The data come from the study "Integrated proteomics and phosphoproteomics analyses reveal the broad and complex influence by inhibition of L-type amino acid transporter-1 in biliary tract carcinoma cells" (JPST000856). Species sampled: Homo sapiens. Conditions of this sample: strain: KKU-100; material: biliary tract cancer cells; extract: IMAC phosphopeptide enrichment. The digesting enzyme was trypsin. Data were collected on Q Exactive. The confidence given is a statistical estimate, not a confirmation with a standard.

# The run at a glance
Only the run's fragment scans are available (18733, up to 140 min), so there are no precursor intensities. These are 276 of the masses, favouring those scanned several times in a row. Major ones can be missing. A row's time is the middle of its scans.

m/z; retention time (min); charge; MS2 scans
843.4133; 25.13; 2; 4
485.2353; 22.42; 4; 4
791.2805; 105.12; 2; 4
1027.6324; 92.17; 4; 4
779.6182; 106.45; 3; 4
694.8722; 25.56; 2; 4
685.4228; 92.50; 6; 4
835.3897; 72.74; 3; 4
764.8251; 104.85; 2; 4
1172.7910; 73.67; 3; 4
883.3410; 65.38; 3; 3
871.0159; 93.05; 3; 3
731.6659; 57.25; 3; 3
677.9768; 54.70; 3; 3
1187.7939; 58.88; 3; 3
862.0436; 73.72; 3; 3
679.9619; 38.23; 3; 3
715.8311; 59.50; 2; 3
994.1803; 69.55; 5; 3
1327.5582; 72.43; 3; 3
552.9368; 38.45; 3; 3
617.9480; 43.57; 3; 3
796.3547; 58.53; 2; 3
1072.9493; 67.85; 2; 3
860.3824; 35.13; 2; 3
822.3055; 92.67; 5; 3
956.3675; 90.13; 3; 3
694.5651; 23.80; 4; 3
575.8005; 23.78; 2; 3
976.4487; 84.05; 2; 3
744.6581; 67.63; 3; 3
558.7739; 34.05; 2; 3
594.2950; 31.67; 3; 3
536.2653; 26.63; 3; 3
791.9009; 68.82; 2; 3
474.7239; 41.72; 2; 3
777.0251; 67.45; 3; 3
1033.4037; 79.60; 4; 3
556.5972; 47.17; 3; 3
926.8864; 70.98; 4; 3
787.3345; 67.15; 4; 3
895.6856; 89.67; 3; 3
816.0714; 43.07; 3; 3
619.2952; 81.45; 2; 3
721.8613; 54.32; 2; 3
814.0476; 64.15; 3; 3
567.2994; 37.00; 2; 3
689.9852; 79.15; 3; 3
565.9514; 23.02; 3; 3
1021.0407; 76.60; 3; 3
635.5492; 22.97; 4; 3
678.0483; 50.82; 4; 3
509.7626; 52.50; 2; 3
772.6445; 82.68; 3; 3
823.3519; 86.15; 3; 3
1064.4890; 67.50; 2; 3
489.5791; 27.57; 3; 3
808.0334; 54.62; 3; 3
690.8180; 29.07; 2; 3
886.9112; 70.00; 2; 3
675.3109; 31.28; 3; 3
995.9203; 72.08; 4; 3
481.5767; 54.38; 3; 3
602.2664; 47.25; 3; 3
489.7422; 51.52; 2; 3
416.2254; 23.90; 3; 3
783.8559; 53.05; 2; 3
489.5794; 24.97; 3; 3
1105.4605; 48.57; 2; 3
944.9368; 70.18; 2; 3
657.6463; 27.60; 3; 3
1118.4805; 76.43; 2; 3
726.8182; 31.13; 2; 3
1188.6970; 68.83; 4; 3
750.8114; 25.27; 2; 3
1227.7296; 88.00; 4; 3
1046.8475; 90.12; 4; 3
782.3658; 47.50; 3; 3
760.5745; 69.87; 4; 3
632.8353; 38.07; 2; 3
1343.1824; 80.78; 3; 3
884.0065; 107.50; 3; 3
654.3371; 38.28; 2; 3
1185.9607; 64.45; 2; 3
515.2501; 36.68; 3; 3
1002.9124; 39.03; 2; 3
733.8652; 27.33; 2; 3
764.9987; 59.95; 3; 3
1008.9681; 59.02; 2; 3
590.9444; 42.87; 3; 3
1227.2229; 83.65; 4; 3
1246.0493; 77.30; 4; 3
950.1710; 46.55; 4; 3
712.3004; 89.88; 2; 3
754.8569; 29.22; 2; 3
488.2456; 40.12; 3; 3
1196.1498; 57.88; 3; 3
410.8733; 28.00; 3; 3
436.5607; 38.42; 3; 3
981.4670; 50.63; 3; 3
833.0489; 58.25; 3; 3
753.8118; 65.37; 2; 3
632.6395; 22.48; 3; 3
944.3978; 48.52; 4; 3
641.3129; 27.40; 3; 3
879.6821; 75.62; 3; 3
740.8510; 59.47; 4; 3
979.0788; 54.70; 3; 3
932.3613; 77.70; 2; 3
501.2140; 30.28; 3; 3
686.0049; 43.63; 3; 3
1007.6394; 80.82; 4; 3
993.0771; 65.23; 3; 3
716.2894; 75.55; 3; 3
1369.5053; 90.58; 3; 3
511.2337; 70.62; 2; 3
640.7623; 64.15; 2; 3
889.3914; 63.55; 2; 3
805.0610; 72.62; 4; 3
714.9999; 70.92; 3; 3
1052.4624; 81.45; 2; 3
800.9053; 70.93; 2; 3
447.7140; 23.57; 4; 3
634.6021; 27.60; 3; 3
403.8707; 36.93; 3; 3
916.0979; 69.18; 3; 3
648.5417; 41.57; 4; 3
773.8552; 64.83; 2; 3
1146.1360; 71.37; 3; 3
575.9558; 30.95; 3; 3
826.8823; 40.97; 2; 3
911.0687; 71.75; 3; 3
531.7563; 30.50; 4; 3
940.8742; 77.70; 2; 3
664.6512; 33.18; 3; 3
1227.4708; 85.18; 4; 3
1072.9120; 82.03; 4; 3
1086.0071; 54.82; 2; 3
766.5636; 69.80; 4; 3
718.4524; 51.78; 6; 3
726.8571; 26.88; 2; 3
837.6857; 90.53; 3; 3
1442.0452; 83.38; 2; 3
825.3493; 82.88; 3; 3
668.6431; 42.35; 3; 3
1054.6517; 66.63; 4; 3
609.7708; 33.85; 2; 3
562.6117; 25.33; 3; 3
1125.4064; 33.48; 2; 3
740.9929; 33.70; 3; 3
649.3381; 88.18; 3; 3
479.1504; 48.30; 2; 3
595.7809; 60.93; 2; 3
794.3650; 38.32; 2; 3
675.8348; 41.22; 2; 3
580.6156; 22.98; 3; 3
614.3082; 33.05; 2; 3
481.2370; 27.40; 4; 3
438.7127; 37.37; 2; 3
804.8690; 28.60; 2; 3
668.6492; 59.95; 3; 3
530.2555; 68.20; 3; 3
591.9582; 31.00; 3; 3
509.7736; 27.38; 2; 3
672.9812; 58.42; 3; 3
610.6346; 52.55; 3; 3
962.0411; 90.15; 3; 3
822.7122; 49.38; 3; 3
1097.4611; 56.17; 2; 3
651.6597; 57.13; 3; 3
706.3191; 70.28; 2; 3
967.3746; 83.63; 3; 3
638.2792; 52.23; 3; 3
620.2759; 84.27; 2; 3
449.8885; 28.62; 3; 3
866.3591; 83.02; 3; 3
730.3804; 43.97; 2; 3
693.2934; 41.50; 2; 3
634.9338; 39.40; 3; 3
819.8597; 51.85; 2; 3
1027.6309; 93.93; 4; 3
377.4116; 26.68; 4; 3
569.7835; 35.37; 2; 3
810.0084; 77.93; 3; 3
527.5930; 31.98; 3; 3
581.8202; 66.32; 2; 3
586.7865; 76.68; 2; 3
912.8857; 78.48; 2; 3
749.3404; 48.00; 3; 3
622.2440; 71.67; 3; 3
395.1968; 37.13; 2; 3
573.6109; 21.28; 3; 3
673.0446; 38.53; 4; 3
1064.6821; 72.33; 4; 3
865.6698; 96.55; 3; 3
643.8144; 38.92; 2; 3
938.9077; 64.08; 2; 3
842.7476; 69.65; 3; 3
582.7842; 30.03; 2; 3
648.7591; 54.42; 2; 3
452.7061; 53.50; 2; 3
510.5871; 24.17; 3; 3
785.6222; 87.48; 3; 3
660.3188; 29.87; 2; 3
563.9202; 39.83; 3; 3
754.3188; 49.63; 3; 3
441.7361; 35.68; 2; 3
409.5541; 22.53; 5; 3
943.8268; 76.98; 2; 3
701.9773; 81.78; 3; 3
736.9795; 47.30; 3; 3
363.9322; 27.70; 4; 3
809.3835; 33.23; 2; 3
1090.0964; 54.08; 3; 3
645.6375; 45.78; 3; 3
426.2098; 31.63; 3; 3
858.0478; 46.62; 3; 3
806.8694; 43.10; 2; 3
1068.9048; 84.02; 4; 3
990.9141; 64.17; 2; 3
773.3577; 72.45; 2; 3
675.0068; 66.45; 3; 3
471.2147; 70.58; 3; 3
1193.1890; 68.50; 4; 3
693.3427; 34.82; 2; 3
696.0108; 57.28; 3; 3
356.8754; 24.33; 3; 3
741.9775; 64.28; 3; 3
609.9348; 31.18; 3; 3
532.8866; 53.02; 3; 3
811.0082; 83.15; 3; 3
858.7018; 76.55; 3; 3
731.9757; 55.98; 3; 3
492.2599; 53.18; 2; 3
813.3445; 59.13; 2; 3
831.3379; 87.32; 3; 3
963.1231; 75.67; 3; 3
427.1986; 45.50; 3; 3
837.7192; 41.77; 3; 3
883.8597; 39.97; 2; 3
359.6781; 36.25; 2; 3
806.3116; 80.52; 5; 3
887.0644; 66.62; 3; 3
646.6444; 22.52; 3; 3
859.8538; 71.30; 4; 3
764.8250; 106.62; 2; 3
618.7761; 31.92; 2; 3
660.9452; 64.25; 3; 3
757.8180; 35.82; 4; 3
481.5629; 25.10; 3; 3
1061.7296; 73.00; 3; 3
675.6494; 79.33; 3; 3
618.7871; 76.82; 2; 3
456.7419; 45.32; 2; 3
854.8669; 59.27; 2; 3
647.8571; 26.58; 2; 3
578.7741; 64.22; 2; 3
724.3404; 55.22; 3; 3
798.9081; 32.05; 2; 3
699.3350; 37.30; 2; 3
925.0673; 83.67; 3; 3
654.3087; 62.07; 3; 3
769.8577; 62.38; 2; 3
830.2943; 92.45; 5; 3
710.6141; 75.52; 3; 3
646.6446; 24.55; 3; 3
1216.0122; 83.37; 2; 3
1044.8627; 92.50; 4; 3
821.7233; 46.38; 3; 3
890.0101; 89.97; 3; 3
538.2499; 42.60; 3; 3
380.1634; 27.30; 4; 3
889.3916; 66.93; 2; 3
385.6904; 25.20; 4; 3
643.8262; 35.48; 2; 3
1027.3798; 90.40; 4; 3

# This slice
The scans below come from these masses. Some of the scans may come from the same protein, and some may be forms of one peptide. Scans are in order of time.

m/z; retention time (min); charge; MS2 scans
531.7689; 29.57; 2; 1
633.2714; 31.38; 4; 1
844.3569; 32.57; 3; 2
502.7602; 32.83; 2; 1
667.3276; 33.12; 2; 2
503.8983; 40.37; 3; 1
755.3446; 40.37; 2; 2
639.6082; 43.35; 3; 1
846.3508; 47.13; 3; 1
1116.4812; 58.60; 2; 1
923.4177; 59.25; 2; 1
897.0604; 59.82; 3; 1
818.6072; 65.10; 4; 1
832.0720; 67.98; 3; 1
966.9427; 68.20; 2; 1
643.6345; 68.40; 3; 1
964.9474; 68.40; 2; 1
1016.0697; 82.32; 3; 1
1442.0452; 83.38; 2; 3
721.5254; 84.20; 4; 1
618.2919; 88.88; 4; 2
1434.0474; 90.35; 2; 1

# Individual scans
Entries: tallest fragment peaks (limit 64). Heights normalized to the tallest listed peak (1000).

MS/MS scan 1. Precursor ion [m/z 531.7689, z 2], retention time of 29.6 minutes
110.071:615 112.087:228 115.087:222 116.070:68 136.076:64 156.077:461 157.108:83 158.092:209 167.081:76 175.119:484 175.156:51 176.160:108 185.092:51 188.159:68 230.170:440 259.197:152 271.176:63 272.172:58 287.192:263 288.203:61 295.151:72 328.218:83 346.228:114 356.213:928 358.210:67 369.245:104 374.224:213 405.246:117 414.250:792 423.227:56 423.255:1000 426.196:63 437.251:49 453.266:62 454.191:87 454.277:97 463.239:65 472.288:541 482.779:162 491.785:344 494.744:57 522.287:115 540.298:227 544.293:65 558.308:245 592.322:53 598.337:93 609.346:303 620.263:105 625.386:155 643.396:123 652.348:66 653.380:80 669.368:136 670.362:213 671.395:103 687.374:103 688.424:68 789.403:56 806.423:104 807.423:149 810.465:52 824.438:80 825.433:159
Identified fragments: 156.08 is y1, 609.35 is y5, 287.19 is b1, 454.19 is b2, 295.15 is y2-NH3, 592.32 is y5-NH3, 356.21 is b2-H3PO4, 453.27 is b3-H3PO4, 540.30 is b4-H3PO4, 620.26 is b4-H2O, 653.38 is b5-H3PO4, 405.25 is b6-H3PO4++, 259.20 is a1, 426.20 is a2, 482.78 is prec-H3PO4++, 454.28 is internal-PSLR, 110.07 is imm(H), 112.09 is imm(R-NH3), 230.17 is tag ion
Assignment: [TMT6plex]-GS[Phospho]PSLRH 99%

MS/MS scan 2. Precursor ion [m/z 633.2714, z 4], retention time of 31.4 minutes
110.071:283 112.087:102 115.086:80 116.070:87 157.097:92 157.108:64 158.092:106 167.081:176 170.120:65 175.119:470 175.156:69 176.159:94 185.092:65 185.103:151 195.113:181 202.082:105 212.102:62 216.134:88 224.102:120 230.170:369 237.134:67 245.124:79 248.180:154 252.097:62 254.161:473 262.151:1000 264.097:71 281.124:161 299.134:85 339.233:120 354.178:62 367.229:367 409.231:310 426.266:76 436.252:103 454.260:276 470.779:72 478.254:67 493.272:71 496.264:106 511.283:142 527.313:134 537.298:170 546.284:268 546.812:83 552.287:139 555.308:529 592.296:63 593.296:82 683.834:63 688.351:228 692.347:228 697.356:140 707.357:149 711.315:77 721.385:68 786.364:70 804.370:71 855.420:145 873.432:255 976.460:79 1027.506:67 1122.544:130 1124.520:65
Identified fragments: 175.12 is y1, 409.23 is y3, 496.26 is y4, 707.36 is y6, 367.23 is b1, 454.26 is b2, 555.31 is b3, 157.11 is y1-H2O, 158.09 is y1-NH3, 478.25 is y4-H2O, 592.30 is y5-H2O, 873.43 is y8-H3PO4, 1027.51 is y10-H3PO4, 436.25 is b2-H2O, 537.30 is b3-H2O, 721.39 is b5-H2O, 339.23 is a1, 426.27 is a2, 527.31 is a3, 281.12 is internal-PSN-H2O, 299.13 is internal-PSN, 110.07 is imm(H), 112.09 is imm(R-NH3), 230.17 is tag ion
Assignment: [TMT6plex]-HSTPSNS[Phospho]SNPSGPPS[Phospho]PNSPHR 25%; or [TMT6plex]-HSTPSNSSNPS[Phospho]GPPS[Phospho]PNSPHR 25%; or [TMT6plex]-HSTPS[Phospho]NSSNPSGPPS[Phospho]PNSPHR 20%; or [TMT6plex]-HSTPSNSS[Phospho]NPSGPPS[Phospho]PNSPHR 15%; or something unlisted 15%

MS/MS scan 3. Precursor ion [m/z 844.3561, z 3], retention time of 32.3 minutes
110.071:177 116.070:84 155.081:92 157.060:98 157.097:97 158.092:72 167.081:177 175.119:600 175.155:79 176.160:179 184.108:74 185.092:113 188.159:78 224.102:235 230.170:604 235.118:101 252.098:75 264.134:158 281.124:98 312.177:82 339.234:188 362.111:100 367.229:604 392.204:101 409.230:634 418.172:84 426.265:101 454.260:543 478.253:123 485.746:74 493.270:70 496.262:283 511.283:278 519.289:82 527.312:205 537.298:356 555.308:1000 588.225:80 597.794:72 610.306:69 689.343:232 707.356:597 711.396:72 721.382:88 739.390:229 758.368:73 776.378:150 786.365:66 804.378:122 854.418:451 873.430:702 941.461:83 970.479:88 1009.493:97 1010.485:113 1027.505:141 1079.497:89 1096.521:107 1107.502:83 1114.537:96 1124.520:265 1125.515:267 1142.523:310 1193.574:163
Identified fragments: 175.12 is y1, 312.18 is y2, 409.23 is y3, 496.26 is y4, 610.31 is y5, 707.36 is y6, 367.23 is b1, 454.26 is b2, 555.31 is b3, 739.39 is b5, 158.09 is y1-NH3, 392.20 is y3-NH3, 478.25 is y4-H2O, 689.34 is y6-H2O, 776.38 is y7-H3PO4, 873.43 is y8-H3PO4, 970.48 is y9-H3PO4, 485.75 is y9-H3PO4++, 1027.51 is y10-H3PO4, 1114.54 is y11-H3PO4, 537.30 is b3-H2O, 721.38 is b5-H2O, 1009.49 is b8-H3PO4, 339.23 is a1, 426.27 is a2, 527.31 is a3, 711.40 is a5, 155.08 is internal-GP, 157.10 is internal-PS-CO, 167.08 is internal-PS-H2O, 185.09 is internal-PS, 235.12 is internal-PH, 362.11 is internal-PPS[Phospho], 110.07 is imm(H), 230.17 is tag ion
Assignment: [TMT6plex]-HSTPSNSS[Phospho]NPSGPPS[Phospho]PNSPHR at M+1 45%; or [TMT6plex]-HSTPSNS[Phospho]SNPSGPPS[Phospho]PNSPHR at M+1 35%; or [TMT6plex]-HSTPSNSSNPS[Phospho]GPPS[Phospho]PNSPHR at M+1 10%

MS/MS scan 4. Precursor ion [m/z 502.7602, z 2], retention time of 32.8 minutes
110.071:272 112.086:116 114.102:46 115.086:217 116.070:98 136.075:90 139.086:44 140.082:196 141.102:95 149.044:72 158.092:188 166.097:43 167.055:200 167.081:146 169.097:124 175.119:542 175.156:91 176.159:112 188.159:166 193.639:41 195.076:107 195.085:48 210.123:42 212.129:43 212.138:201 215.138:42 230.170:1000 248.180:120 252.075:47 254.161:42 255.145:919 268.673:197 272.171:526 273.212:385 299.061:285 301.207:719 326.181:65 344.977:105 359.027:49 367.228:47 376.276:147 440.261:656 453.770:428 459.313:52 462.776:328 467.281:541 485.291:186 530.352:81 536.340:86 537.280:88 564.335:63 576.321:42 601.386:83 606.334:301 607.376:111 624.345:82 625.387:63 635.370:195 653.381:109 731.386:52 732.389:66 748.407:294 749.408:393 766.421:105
Identified fragments: 175.12 is y1, 272.17 is y2, 440.26 is y4, 301.21 is b1, 158.09 is y1-NH3, 254.16 is y2-H2O, 255.15 is y2-NH3, 326.18 is y3-NH3, 606.33 is y6-H3PO4, 467.28 is b3-H3PO4, 564.34 is b4-H3PO4, 635.37 is b5-H3PO4, 273.21 is a1, 453.77 is prec-H3PO4++, 141.10 is internal-PA-CO, 169.10 is internal-PA, 112.09 is imm(R-NH3), 230.17 is tag ion
Assignment: [TMT6plex]-APS[Phospho]PAPR 85%; or something unlisted 15%

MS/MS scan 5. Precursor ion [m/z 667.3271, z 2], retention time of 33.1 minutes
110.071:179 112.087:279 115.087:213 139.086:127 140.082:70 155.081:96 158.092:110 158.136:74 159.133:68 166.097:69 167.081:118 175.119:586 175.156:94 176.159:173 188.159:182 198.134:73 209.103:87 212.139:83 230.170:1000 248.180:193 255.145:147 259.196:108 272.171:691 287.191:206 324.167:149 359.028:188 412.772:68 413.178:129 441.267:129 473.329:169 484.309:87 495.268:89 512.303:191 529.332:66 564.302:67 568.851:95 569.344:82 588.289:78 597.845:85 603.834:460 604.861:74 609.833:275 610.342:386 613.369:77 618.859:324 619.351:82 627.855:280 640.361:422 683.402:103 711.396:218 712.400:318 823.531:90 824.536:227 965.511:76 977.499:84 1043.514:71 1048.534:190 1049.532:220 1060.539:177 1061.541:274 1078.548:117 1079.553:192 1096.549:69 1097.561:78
Identified fragments: 175.12 is y1, 272.17 is y2, 287.19 is b1, 441.27 is b3, 512.30 is b4, 640.36 is b5, 711.40 is b6, 158.09 is y1-NH3, 255.15 is y2-NH3, 259.20 is a1, 484.31 is a4, 683.40 is a6, 112.09 is imm(R-NH3), 230.17 is tag ion
Assignment: [TMT6plex]-GPGAQAPSS[Phospho]PR 90%; or [TMT6plex]-GPGAQAPS[Phospho]SPR 10%

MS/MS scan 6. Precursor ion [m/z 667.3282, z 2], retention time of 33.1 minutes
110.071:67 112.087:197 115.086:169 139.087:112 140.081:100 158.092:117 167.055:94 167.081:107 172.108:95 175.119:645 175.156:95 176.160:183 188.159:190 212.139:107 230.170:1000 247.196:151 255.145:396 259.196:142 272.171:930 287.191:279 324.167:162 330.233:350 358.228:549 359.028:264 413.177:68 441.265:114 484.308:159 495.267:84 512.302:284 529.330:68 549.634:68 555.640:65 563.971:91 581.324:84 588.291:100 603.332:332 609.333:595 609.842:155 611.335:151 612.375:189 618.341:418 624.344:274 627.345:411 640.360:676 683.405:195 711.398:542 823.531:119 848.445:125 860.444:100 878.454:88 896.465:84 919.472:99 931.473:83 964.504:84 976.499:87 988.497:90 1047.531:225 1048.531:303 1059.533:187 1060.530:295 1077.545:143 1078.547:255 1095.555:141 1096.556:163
The same precursor as scan 5 and at about the same time. The peaks in common include that scan's b1, b3, b4, b5, b6, y1 and y2.
Identified fragments: 175.12 is y1, 272.17 is y2, 287.19 is b1, 441.27 is b3, 512.30 is b4, 640.36 is b5, 711.40 is b6, 158.09 is y1-NH3, 255.15 is y2-NH3, 878.45 is b8-NH3, 964.50 is b9-H3PO4, 259.20 is a1, 484.31 is a4, 683.41 is a6, 618.34 is prec-H3PO4++, 112.09 is imm(R-NH3), 230.17 is tag ion
Assignment: [TMT6plex]-GPGAQAPSS[Phospho]PR 90%; or [TMT6plex]-GPGAQAPS[Phospho]SPR 5%

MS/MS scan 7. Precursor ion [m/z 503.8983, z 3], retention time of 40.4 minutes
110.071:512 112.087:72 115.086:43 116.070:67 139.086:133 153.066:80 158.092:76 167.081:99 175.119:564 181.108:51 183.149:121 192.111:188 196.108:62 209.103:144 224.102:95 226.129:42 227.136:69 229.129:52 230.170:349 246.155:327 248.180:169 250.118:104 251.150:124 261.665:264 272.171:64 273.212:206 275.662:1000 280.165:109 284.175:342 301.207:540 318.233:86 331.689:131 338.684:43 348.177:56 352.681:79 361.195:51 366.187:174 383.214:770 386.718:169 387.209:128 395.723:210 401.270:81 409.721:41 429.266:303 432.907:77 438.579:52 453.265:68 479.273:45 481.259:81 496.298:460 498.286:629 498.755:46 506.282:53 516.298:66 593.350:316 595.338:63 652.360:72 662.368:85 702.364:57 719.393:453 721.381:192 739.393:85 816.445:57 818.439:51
Identified fragments: 175.12 is y1, 246.16 is y2, 383.21 is y3, 192.11 is y3++, 496.30 is y4, 593.35 is y5, 301.21 is b1, 429.27 is b2, 158.09 is y1-NH3, 229.13 is y2-NH3, 366.19 is y3-NH3, 479.27 is y4-NH3, 662.37 is y6-H3PO4, 331.69 is y6-H3PO4++, 719.39 is y7-H3PO4, 816.45 is y8-H3PO4, 498.29 is b3-H3PO4, 595.34 is b4-H3PO4, 652.36 is b5-H3PO4, 273.21 is a1, 401.27 is a2, 181.11 is internal-HA-CO, 209.10 is internal-HA, 251.15 is internal-LH, 110.07 is imm(H), 112.09 is imm(R-NH3), 230.17 is tag ion
Assignment: [TMT6plex]-AQS[Phospho]PGS[Phospho]PLHAR 99%

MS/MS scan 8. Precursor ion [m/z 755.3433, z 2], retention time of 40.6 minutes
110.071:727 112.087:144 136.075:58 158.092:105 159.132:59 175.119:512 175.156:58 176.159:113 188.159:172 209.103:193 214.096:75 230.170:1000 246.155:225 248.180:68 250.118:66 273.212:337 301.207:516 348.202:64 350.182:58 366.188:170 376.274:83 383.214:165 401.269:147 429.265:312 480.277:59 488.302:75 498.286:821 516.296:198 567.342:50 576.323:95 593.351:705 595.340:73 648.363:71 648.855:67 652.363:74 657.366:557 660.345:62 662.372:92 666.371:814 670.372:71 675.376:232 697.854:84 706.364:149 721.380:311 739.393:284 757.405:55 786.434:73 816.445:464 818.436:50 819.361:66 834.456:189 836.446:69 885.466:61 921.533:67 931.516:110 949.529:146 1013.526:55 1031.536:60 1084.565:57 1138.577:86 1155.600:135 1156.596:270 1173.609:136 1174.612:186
Same neutral mass as scan 7, at another charge and at about the same time. Shared peaks include that scan's b1, b2, y1, y2, y3 and y5.
Identified fragments: 175.12 is y1, 246.16 is y2, 383.21 is y3, 593.35 is y5, 301.21 is b1, 429.27 is b2, 158.09 is y1-NH3, 366.19 is y3-NH3, 576.32 is y5-NH3, 662.37 is y6-H3PO4, 816.45 is y8-H3PO4, 498.29 is b3-H3PO4, 595.34 is b4-H3PO4, 652.36 is b5-H3PO4, 819.36 is b6-H3PO4, 273.21 is a1, 401.27 is a2, 209.10 is internal-HA, 348.20 is internal-PLH, 110.07 is imm(H), 112.09 is imm(R-NH3), 230.17 is tag ion
Assignment: [TMT6plex]-AQS[Phospho]PGS[Phospho]PLHAR 99%

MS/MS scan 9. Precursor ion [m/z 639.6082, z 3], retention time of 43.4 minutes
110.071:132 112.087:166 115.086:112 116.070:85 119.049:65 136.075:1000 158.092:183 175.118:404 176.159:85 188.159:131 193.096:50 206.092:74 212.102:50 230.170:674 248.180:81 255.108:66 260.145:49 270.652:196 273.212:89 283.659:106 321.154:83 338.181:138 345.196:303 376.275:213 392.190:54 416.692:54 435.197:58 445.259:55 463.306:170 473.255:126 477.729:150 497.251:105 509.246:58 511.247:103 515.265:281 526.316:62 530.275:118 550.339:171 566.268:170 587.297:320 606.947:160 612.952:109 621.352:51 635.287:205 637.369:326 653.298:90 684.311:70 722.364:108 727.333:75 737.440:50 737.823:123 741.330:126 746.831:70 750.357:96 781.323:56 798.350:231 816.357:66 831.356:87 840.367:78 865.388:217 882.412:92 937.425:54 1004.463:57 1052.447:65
Identified fragments: 175.12 is y1, 338.18 is y2, 509.25 is y4, 566.27 is y5, 653.30 is y6, 816.36 is y7, 345.20 is b1, 473.26 is b2, 530.28 is b3, 587.30 is b4, 158.09 is y1-NH3, 321.15 is y2-NH3, 435.20 is y3-NH3, 635.29 is y6-H2O, 798.35 is y7-H2O, 477.73 is y8-H2O++, 445.26 is a2, 606.95 is prec-H3PO4+++, 112.09 is imm(R-NH3), 136.08 is imm(Y), 230.17 is tag ion
Assignment: [TMT6plex]-N[Deamidated]QGGY[Phospho]DRYSGGNYR 85%; or something unlisted 15%

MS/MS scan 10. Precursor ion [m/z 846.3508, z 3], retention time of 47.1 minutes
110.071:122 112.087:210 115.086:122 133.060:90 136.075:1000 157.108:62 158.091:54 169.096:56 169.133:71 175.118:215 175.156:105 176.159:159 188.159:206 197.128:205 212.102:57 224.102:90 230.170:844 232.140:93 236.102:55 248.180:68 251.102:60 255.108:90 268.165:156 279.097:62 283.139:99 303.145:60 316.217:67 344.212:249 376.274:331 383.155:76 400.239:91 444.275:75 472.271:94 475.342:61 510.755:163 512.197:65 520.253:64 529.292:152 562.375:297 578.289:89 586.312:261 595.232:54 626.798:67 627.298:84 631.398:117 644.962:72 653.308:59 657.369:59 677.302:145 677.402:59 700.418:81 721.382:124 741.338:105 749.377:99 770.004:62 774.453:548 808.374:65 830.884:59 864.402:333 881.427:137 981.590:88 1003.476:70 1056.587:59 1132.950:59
Identified fragments: 133.06 is y1, 344.21 is b1, 472.27 is b2, 529.29 is b3, 586.31 is b4, 749.38 is b5, 864.40 is b6, 510.76 is b7++, 1003.48 is b7-NH3, 626.80 is b9-H3PO4++, 316.22 is a1, 444.28 is a2, 721.38 is a5, 112.09 is imm(R-NH3), 136.08 is imm(Y), 230.17 is tag ion, 627.30 is b9-H3PO4++ 13C
Assignment: [TMT6plex]-NQGGYDRYS[Phospho]GGNYRDNYDN 60%; or [TMT6plex]-NQGGYDRYSGGNY[Phospho]RDNYDN 15%; or [TMT6plex]-NQGGYDRY[Phospho]SGGNYRDNYDN 10%; or [TMT6plex]-NQGGYDRYSGGNYRDNY[Phospho]DN 10%

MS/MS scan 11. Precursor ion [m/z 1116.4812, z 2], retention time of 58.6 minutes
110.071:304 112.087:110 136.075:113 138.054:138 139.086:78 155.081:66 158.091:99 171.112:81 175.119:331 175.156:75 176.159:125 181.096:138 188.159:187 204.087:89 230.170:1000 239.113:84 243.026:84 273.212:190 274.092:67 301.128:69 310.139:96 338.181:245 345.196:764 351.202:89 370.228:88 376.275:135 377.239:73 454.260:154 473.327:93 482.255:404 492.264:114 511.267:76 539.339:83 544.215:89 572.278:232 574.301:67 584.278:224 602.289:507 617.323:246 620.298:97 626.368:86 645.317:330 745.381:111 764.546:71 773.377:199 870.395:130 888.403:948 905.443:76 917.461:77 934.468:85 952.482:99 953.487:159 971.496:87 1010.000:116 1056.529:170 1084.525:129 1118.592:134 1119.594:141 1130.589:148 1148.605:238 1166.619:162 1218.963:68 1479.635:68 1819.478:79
Identified fragments: 175.12 is y1, 345.20 is b1, 482.26 is b2, 645.32 is b3, 773.38 is b4, 888.40 is b5, 1084.53 is b7, 158.09 is y1-NH3, 602.29 is y6-H3PO4, 870.40 is b5-H2O, 454.26 is a2, 617.32 is a3, 745.38 is a4, 1056.53 is a7, 155.08 is internal-PG, 171.11 is internal-GI, 301.13 is internal-HY, 351.20 is internal-PVPG, 544.22 is internal-HYQD, 110.07 is imm(H), 112.09 is imm(R-NH3), 136.08 is imm(Y), 230.17 is tag ion
Assignment: [TMT6plex]-DHYQDPVPGIT[Phospho]PSSSS[Phospho]R 35%; or [TMT6plex]-DHYQDPVPGIT[Phospho]PS[Phospho]SSSR 25%; or [TMT6plex]-DHYQDPVPGIT[Phospho]PSS[Phospho]SSR 20%; or [TMT6plex]-DHYQDPVPGIT[Phospho]PSSS[Phospho]SR 15%

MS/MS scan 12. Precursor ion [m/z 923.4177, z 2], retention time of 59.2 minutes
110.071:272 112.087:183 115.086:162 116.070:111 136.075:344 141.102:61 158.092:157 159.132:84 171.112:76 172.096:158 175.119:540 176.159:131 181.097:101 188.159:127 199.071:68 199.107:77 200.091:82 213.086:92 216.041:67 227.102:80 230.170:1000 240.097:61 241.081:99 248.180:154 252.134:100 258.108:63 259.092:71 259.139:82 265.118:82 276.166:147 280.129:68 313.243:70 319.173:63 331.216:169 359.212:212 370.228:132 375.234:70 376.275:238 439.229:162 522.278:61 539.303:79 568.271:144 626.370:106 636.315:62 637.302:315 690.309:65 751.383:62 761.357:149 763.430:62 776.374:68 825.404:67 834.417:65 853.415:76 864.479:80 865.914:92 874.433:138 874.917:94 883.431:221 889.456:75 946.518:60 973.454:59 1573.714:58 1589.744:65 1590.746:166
Identified fragments: 175.12 is y1, 276.17 is y2, 439.23 is y3, 568.27 is y4, 359.21 is b1, 522.28 is b2, 637.30 is b3, 158.09 is y1-NH3, 259.14 is y2-NH3, 776.37 is b4-NH3, 889.46 is b5-NH3, 331.22 is a1, 874.43 is prec-H3PO4++, 112.09 is imm(R-NH3), 136.08 is imm(Y), 216.04 is imm(Y(ph)), 230.17 is tag ion
Assignment: [TMT6plex]-EYDRLY[Phospho]EEYTR 99%

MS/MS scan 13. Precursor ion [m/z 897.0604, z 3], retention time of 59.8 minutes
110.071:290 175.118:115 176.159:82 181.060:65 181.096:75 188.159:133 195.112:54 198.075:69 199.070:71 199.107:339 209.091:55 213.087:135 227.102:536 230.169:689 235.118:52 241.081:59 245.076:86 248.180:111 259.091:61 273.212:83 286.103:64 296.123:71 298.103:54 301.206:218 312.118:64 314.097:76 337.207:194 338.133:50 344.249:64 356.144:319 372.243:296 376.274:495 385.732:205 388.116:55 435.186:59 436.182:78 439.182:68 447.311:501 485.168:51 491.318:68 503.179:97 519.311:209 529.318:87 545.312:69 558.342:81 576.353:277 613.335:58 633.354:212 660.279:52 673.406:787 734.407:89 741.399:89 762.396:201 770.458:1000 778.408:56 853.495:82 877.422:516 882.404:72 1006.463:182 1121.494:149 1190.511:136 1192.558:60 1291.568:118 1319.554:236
Identified fragments: 376.27 is y1, 447.31 is y2, 576.35 is y3, 673.41 is y4, 337.21 is y4++, 770.46 is y5, 385.73 is y5++, 301.21 is b1, 372.24 is b2, 519.31 is b3, 633.35 is b4, 762.40 is b5, 877.42 is b6, 1006.46 is b7, 1121.49 is b8, 558.34 is y3-H2O, 853.50 is y6-CH4SO, 1190.51 is b9-H3PO4, 1319.55 is b10-H3PO4, 273.21 is a1, 344.25 is a2, 491.32 is a3, 195.11 is internal-PP, 199.11 is internal-EP-CO, 209.09 is internal-EP-H2O, 227.10 is internal-EP, 241.08 is internal-EE-H2O, 245.08 is internal-ED, 259.09 is internal-EE, 338.13 is internal-EPE-H2O, 356.14 is internal-EPE, 503.18 is internal-PEEM[Oxidation], 230.17 is tag ion
Assignment: [TMT6plex]-AAFNEDEDS[Phospho]EPEEM[Oxidation]PPEAK[TMT6plex] 99%

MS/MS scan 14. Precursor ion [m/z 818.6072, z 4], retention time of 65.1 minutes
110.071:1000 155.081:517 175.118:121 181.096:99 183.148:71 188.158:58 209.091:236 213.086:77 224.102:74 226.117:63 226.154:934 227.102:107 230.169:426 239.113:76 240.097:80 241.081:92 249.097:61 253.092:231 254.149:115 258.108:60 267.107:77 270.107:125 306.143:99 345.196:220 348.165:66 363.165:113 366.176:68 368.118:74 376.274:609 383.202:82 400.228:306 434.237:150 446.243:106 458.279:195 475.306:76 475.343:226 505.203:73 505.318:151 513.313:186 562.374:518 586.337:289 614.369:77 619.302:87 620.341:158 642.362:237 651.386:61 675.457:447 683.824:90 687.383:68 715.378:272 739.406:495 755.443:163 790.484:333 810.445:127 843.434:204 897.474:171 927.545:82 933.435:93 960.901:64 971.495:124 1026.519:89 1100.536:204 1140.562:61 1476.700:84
Identified fragments: 376.27 is y1, 475.34 is y2, 562.37 is y3, 675.46 is y4, 790.48 is y5, 927.55 is y6, 345.20 is b1, 458.28 is b2, 586.34 is b3, 715.38 is b4, 843.43 is b5, 971.50 is b6, 1100.54 is b7, 619.30 is b8++, 683.82 is b9++, 1476.70 is y11-H2O, 687.38 is a4, 239.11 is internal-EH-CO, 240.10 is internal-QE-H2O, 249.10 is internal-EH-H2O, 253.09 is internal-DH, 258.11 is internal-QE, 267.11 is internal-EH, 366.18 is internal-LDH, 368.12 is internal-DHD, 110.07 is imm(H), 230.17 is tag ion
Assignment: [TMT6plex]-DLQEQQEHEEDS[Phospho]GS[Phospho]DLDHDLSVK[TMT6plex] 99%

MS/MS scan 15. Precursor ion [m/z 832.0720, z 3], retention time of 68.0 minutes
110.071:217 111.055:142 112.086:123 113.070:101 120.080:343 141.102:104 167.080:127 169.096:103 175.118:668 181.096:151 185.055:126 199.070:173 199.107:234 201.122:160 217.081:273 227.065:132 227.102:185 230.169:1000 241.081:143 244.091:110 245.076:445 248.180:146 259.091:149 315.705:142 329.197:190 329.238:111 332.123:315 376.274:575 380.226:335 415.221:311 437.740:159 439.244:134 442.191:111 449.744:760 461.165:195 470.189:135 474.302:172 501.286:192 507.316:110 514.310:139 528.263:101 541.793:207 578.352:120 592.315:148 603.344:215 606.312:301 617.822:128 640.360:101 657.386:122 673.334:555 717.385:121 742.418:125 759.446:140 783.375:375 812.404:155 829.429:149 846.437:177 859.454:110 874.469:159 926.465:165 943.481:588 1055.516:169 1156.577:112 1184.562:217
Identified fragments: 175.12 is y1, 315.71 is y5++, 759.45 is y6, 380.23 is y6++, 329.24 is b1, 501.29 is b3, 673.33 is b5, 514.31 is y4-NH3, 742.42 is y6-NH3, 1055.52 is b9-H3PO4, 1184.56 is b10-H3PO4, 470.19 is internal-PENE, 112.09 is imm(R-NH3), 230.17 is tag ion
Assignment: [TMT6plex]-VGDGDLS[Phospho]AEEIPENEVSLRR 90%

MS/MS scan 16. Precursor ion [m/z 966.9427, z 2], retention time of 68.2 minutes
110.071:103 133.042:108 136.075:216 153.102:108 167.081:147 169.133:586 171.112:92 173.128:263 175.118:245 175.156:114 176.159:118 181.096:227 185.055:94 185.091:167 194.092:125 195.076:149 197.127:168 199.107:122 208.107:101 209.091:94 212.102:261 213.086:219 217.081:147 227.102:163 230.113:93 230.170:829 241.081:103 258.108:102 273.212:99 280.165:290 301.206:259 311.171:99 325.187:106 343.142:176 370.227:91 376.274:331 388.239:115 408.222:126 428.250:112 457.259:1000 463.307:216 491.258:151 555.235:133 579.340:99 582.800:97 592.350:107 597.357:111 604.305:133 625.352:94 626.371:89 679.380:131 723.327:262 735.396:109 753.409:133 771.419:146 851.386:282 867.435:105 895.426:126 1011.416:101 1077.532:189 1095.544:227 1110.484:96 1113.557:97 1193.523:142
Identified fragments: 301.21 is b1, 388.24 is b2, 555.24 is b3, 723.33 is b5, 851.39 is b6, 1011.42 is b7, 1110.48 is b8, 428.25 is y4-H3PO4, 370.23 is b2-H2O, 457.26 is b3-H3PO4, 625.35 is b5-H3PO4, 753.41 is b6-H3PO4, 1113.56 is b9-H3PO4, 1193.52 is b9-H2O, 273.21 is a1, 325.19 is internal-PVQ, 133.04 is imm(C(cam)), 230.17 is tag ion
Assignment: [TMT6plex]-ASS[Phospho]PAQC[Carbamidomethyl]VTPVQT[Phospho]VV 50%; or [TMT6plex]-ASS[Phospho]PAQC[Carbamidomethyl]VT[Phospho]PVQTVV 45%

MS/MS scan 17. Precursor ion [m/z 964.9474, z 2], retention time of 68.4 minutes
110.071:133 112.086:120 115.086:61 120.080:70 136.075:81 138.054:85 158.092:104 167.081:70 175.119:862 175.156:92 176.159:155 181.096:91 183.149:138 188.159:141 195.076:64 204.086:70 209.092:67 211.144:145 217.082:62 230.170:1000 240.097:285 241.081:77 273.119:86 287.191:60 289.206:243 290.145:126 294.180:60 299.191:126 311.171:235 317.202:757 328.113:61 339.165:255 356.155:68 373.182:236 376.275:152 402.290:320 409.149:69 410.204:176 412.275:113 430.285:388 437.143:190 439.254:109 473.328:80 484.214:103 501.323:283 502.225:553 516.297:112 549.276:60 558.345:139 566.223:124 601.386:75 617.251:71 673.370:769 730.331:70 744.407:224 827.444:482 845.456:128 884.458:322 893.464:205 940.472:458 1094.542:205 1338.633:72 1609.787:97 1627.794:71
Identified fragments: 175.12 is y1, 290.15 is y2, 566.22 is y4, 317.20 is b1, 430.29 is b2, 501.32 is b3, 558.35 is b4, 673.37 is b5, 744.41 is b6, 158.09 is y1-NH3, 273.12 is y2-NH3, 373.18 is y3-CH4SO, 502.23 is y4-CH4SO, 617.25 is y5-CH4SO, 730.33 is y6-CH4SO, 940.47 is y8-CH4SO, 412.28 is b2-H2O, 827.44 is b7-H3PO4, 289.21 is a1, 402.29 is a2, 473.33 is a3, 183.15 is internal-PL-CO, 211.14 is internal-PL, 439.25 is internal-PLLD, 112.09 is imm(R-NH3), 230.17 is tag ion
Assignment: [TMT6plex]-SIAGDAT[Phospho]PLLDEM[Oxidation]DR 99%

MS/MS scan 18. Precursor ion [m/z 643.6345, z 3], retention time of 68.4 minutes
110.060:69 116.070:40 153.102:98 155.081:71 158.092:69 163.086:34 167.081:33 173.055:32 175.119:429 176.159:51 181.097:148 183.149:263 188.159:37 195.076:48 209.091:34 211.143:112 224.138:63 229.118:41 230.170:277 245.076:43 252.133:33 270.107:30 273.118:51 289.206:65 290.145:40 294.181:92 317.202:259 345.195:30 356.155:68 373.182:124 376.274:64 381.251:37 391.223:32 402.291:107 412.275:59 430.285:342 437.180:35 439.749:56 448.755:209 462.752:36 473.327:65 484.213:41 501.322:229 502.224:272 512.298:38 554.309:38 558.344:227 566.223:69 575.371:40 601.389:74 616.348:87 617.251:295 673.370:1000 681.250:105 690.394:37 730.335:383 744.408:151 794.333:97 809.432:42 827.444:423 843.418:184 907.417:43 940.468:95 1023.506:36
Same neutral mass as scan 17, in a different charge state and at about the same time. Shared peaks include scan 17's b2, b3, b4, b5, b6, y1, y2 and y4.
Identified fragments: 175.12 is y1, 290.15 is y2, 437.18 is y3, 566.22 is y4, 681.25 is y5, 794.33 is y6, 907.42 is y7, 317.20 is b1, 430.29 is b2, 501.32 is b3, 558.34 is b4, 673.37 is b5, 744.41 is b6, 158.09 is y1-NH3, 273.12 is y2-NH3, 373.18 is y3-CH4SO, 502.22 is y4-CH4SO, 617.25 is y5-CH4SO, 730.34 is y6-CH4SO, 843.42 is y7-CH4SO, 940.47 is y8-CH4SO, 412.28 is b2-H2O, 827.44 is b7-H3PO4, 289.21 is a1, 402.29 is a2, 473.33 is a3, 173.06 is internal-GD, 183.15 is internal-PL-CO, 211.14 is internal-PL, 229.12 is internal-LD, 245.08 is internal-DE, 230.17 is tag ion
Assignment: [TMT6plex]-SIAGDAT[Phospho]PLLDEM[Oxidation]DR 99%

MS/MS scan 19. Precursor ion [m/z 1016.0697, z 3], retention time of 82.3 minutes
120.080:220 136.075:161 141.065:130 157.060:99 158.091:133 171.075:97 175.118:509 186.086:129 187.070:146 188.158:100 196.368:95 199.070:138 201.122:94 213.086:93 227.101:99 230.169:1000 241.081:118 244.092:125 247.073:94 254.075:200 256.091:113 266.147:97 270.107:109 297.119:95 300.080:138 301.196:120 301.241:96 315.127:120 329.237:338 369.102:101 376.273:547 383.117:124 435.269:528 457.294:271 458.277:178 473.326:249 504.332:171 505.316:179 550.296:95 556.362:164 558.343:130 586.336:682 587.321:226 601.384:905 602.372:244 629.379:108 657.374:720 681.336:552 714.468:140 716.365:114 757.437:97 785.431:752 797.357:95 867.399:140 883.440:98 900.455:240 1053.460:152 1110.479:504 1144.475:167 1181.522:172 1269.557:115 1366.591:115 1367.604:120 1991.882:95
Identified fragments: 175.12 is y1, 435.27 is y3, 550.30 is y4, 681.34 is y5, 867.40 is y7, 1053.46 is y9, 1110.48 is y10, 1181.52 is y11, 1366.59 is y14, 329.24 is b1, 457.29 is b2, 586.34 is b3, 657.37 is b4, 785.43 is b5, 900.46 is b6, 158.09 is y1-NH3, 301.24 is a1, 558.34 is a3, 629.38 is a4, 757.44 is a5, 186.09 is internal-GGA, 187.07 is internal-EG, 244.09 is internal-QD, 247.07 is internal-DM, 315.13 is internal-AQD, 120.08 is imm(F), 230.17 is tag ion, 1367.60 is y14 13C
Assignment: [TMT6plex]-VQEAQDS[Phospho]DS[Phospho]DSEGGAAGGEADMDFLR 45%; or [TMT6plex]-VQEAQDS[Phospho]DSDS[Phospho]EGGAAGGEADMDFLR 40%; or [TMT6plex]-VQEAQDSDS[Phospho]DS[Phospho]EGGAAGGEADMDFLR 15%

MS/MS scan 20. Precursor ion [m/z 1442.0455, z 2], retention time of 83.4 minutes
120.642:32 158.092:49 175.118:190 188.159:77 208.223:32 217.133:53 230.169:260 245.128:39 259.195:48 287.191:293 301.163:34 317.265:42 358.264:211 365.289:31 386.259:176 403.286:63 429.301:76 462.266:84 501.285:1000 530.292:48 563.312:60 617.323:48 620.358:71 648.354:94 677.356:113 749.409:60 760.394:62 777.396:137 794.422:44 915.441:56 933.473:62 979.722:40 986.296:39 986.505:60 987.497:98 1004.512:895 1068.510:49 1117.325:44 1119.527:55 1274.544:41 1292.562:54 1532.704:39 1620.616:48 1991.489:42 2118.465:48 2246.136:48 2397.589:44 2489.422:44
Identified fragments: 175.12 is y1, 462.27 is y4, 563.31 is y5, 677.36 is y6, 1068.51 is y9, 287.19 is b1, 386.26 is b2, 501.29 is b3, 648.35 is b4, 777.40 is b5, 158.09 is y1-NH3, 760.39 is y7-CH4SO, 1004.51 is y9-CH4SO, 259.20 is a1, 358.26 is a2, 620.36 is a4, 217.13 is internal-PF-CO, 245.13 is internal-PF, 230.17 is tag ion
Assignment: [TMT6plex]-GVDFES[Phospho]S[Phospho]EDDDDDPFM[Oxidation]NTSSLR 90%

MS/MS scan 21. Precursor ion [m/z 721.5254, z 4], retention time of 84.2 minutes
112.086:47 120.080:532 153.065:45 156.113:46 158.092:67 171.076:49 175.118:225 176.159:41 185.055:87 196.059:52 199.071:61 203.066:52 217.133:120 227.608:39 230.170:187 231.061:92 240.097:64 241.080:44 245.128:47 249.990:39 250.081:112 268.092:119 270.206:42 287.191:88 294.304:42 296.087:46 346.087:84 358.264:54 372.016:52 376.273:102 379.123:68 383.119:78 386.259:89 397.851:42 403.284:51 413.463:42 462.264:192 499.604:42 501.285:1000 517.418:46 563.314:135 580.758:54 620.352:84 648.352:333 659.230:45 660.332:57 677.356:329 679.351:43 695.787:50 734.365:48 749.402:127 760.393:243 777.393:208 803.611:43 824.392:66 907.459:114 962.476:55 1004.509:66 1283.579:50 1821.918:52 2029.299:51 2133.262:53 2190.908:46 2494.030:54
The same neutral mass as scan 20, at another charge. Recurring here: that scan's b2, b3, b4, b5, y1, y4, y5 and y6.
Identified fragments: 175.12 is y1, 462.26 is y4, 563.31 is y5, 677.36 is y6, 824.39 is y7, 287.19 is b1, 386.26 is b2, 501.29 is b3, 648.35 is b4, 777.39 is b5, 158.09 is y1-NH3, 660.33 is y6-NH3, 760.39 is y7-CH4SO, 907.46 is y8-CH4SO, 1004.51 is y9-CH4SO, 358.26 is a2, 749.40 is a5, 203.07 is internal-DD-CO, 217.13 is internal-PF-CO, 231.06 is internal-DD, 245.13 is internal-PF, 346.09 is internal-DDD, 112.09 is imm(R-NH3), 120.08 is imm(F), 230.17 is tag ion
Assignment: [TMT6plex]-GVDFES[Phospho]S[Phospho]EDDDDDPFM[Oxidation]NTSSLR 90%

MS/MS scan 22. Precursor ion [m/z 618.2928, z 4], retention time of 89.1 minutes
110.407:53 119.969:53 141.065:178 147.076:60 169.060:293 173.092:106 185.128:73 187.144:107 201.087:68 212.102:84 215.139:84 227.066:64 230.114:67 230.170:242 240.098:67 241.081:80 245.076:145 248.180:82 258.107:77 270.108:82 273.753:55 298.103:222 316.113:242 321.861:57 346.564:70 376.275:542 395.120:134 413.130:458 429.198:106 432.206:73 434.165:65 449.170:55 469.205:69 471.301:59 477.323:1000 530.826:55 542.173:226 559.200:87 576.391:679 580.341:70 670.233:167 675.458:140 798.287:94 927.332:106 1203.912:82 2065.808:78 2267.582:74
Identified fragments: 376.28 is y1, 477.32 is y2, 576.39 is y3, 675.46 is y4, 169.06 is b2-H3PO4, 298.10 is b3-H3PO4, 413.13 is b4-H3PO4, 542.17 is b5-H3PO4, 670.23 is b6-H3PO4, 798.29 is b7-H3PO4, 927.33 is b8-H3PO4, 173.09 is internal-AE-CO, 185.13 is internal-IA, 187.14 is internal-TI-CO, 201.09 is internal-AE, 212.10 is internal-QT-H2O, 215.14 is internal-TI, 227.07 is internal-ED-H2O, 230.11 is internal-QT, 240.10 is internal-EQ-H2O, 245.08 is internal-ED, 258.11 is internal-EQ, 316.11 is internal-AED, 429.20 is internal-IAED, 230.17 is tag ion
Assignment: [Acetyl]-S[Phospho]GEDEQQEQTIAEDLVVTK[TMT6plex] 99%

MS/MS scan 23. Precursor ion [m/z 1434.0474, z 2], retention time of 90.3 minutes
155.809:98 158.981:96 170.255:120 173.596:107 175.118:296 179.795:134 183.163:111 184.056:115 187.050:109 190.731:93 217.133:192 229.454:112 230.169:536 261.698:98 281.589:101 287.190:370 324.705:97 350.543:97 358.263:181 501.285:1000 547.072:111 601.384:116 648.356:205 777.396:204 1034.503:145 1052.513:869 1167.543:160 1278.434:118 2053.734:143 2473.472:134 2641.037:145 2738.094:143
Compared with scan 21, the neutral mass is about 15.99 Da lighter. Shared peaks include that scan's b1, b3, b4, b5 and y1.
Identified fragments: 175.12 is y1, 1052.51 is y9, 1167.54 is y10, 287.19 is b1, 501.29 is b3, 648.36 is b4, 777.40 is b5, 1034.50 is y9-H2O, 358.26 is a2, 230.17 is tag ion
Assignment: [TMT6plex]-GVDFES[Phospho]S[Phospho]EDDDDDPFMNTSSLR 90%

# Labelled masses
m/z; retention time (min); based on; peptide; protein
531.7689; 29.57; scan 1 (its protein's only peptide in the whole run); [TMT6plex]-GS[Phospho]PSLRH; TBC1D14 (rests on one peptide)
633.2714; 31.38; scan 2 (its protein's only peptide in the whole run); [TMT6plex]-HSTPSNS[Phospho]SNPSGPPS[Phospho]PNSPHR (only a guess); CDC42BPB, if the peptide is right (rests on one peptide)
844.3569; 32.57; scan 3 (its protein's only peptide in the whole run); [TMT6plex]-HSTPSNSS[Phospho]NPSGPPS[Phospho]PNSPHR at M+1 (site uncertain); CDC42BPB (rests on one peptide)
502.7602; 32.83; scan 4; [TMT6plex]-APS[Phospho]PAPR; -
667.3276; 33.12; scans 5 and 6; [TMT6plex]-GPGAQAPSS[Phospho]PR (site uncertain); TXLNA
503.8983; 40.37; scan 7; [TMT6plex]-AQS[Phospho]PGS[Phospho]PLHAR; SHROOM2
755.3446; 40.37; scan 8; [TMT6plex]-AQS[Phospho]PGS[Phospho]PLHAR; SHROOM2
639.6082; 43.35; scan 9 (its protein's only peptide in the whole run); [TMT6plex]-N[Deamidated]QGGY[Phospho]DRYSGGNYR; RBM3 (rests on one peptide)
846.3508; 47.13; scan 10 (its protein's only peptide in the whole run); [TMT6plex]-NQGGYDRYS[Phospho]GGNYRDNYDN (site uncertain); RBM3 (rests on one peptide)
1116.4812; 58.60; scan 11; [TMT6plex]-DHYQDPVPGIT[Phospho]PSSSS[Phospho]R (site uncertain); SUPT6H
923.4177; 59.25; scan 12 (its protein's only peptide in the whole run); [TMT6plex]-EYDRLY[Phospho]EEYTR; PIK3R3 (or a close relative) (rests on one peptide)
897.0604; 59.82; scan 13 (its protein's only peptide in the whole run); [TMT6plex]-AAFNEDEDS[Phospho]EPEEM[Oxidation]PPEAK[TMT6plex]; PCNP (rests on one peptide)
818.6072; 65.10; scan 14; [TMT6plex]-DLQEQQEHEEDS[Phospho]GS[Phospho]DLDHDLSVK[TMT6plex]; SHROOM2
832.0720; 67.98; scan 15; [TMT6plex]-VGDGDLS[Phospho]AEEIPENEVSLRR; RRP1B
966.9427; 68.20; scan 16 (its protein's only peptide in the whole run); [TMT6plex]-ASS[Phospho]PAQC[Carbamidomethyl]VTPVQT[Phospho]VV (site uncertain); MTMR2 (rests on one peptide)
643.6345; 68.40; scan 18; [TMT6plex]-SIAGDAT[Phospho]PLLDEM[Oxidation]DR; SUPT6H
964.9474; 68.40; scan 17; [TMT6plex]-SIAGDAT[Phospho]PLLDEM[Oxidation]DR; SUPT6H
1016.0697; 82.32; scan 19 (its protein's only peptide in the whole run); [TMT6plex]-VQEAQDS[Phospho]DS[Phospho]DSEGGAAGGEADMDFLR (site uncertain); SIRT2 (rests on one peptide)
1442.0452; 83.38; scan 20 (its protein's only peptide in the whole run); [TMT6plex]-GVDFES[Phospho]S[Phospho]EDDDDDPFM[Oxidation]NTSSLR; MRE11 (rests on one peptide)
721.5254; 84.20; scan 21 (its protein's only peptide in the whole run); [TMT6plex]-GVDFES[Phospho]S[Phospho]EDDDDDPFM[Oxidation]NTSSLR; MRE11 (rests on one peptide)
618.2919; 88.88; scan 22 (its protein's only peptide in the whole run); [Acetyl]-S[Phospho]GEDEQQEQTIAEDLVVTK[TMT6plex]; PA2G4 (rests on one peptide)
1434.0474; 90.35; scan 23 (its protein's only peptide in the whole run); [TMT6plex]-GVDFES[Phospho]S[Phospho]EDDDDDPFMNTSSLR; MRE11 (rests on one peptide)

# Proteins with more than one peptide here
- Scans 7, 8 and 14: 2 peptides of Protein Shroom2 (SHROOM2, Q13796). These scans cover residues 1034-1044 and 1414-1436 of its 1616 residues.
- Scans 9 and 10: 2 peptides of RNA-binding protein 3 (RBM3, P98179). These scans cover residues 139-157 of its 157 residues.
- Scans 11, 17 and 18: 2 peptides of Transcription elongation factor SPT6 (SUPT6H, Q7KZ85). These scans cover residues 1513-1529 and 1712-1726 of its 1726 residues.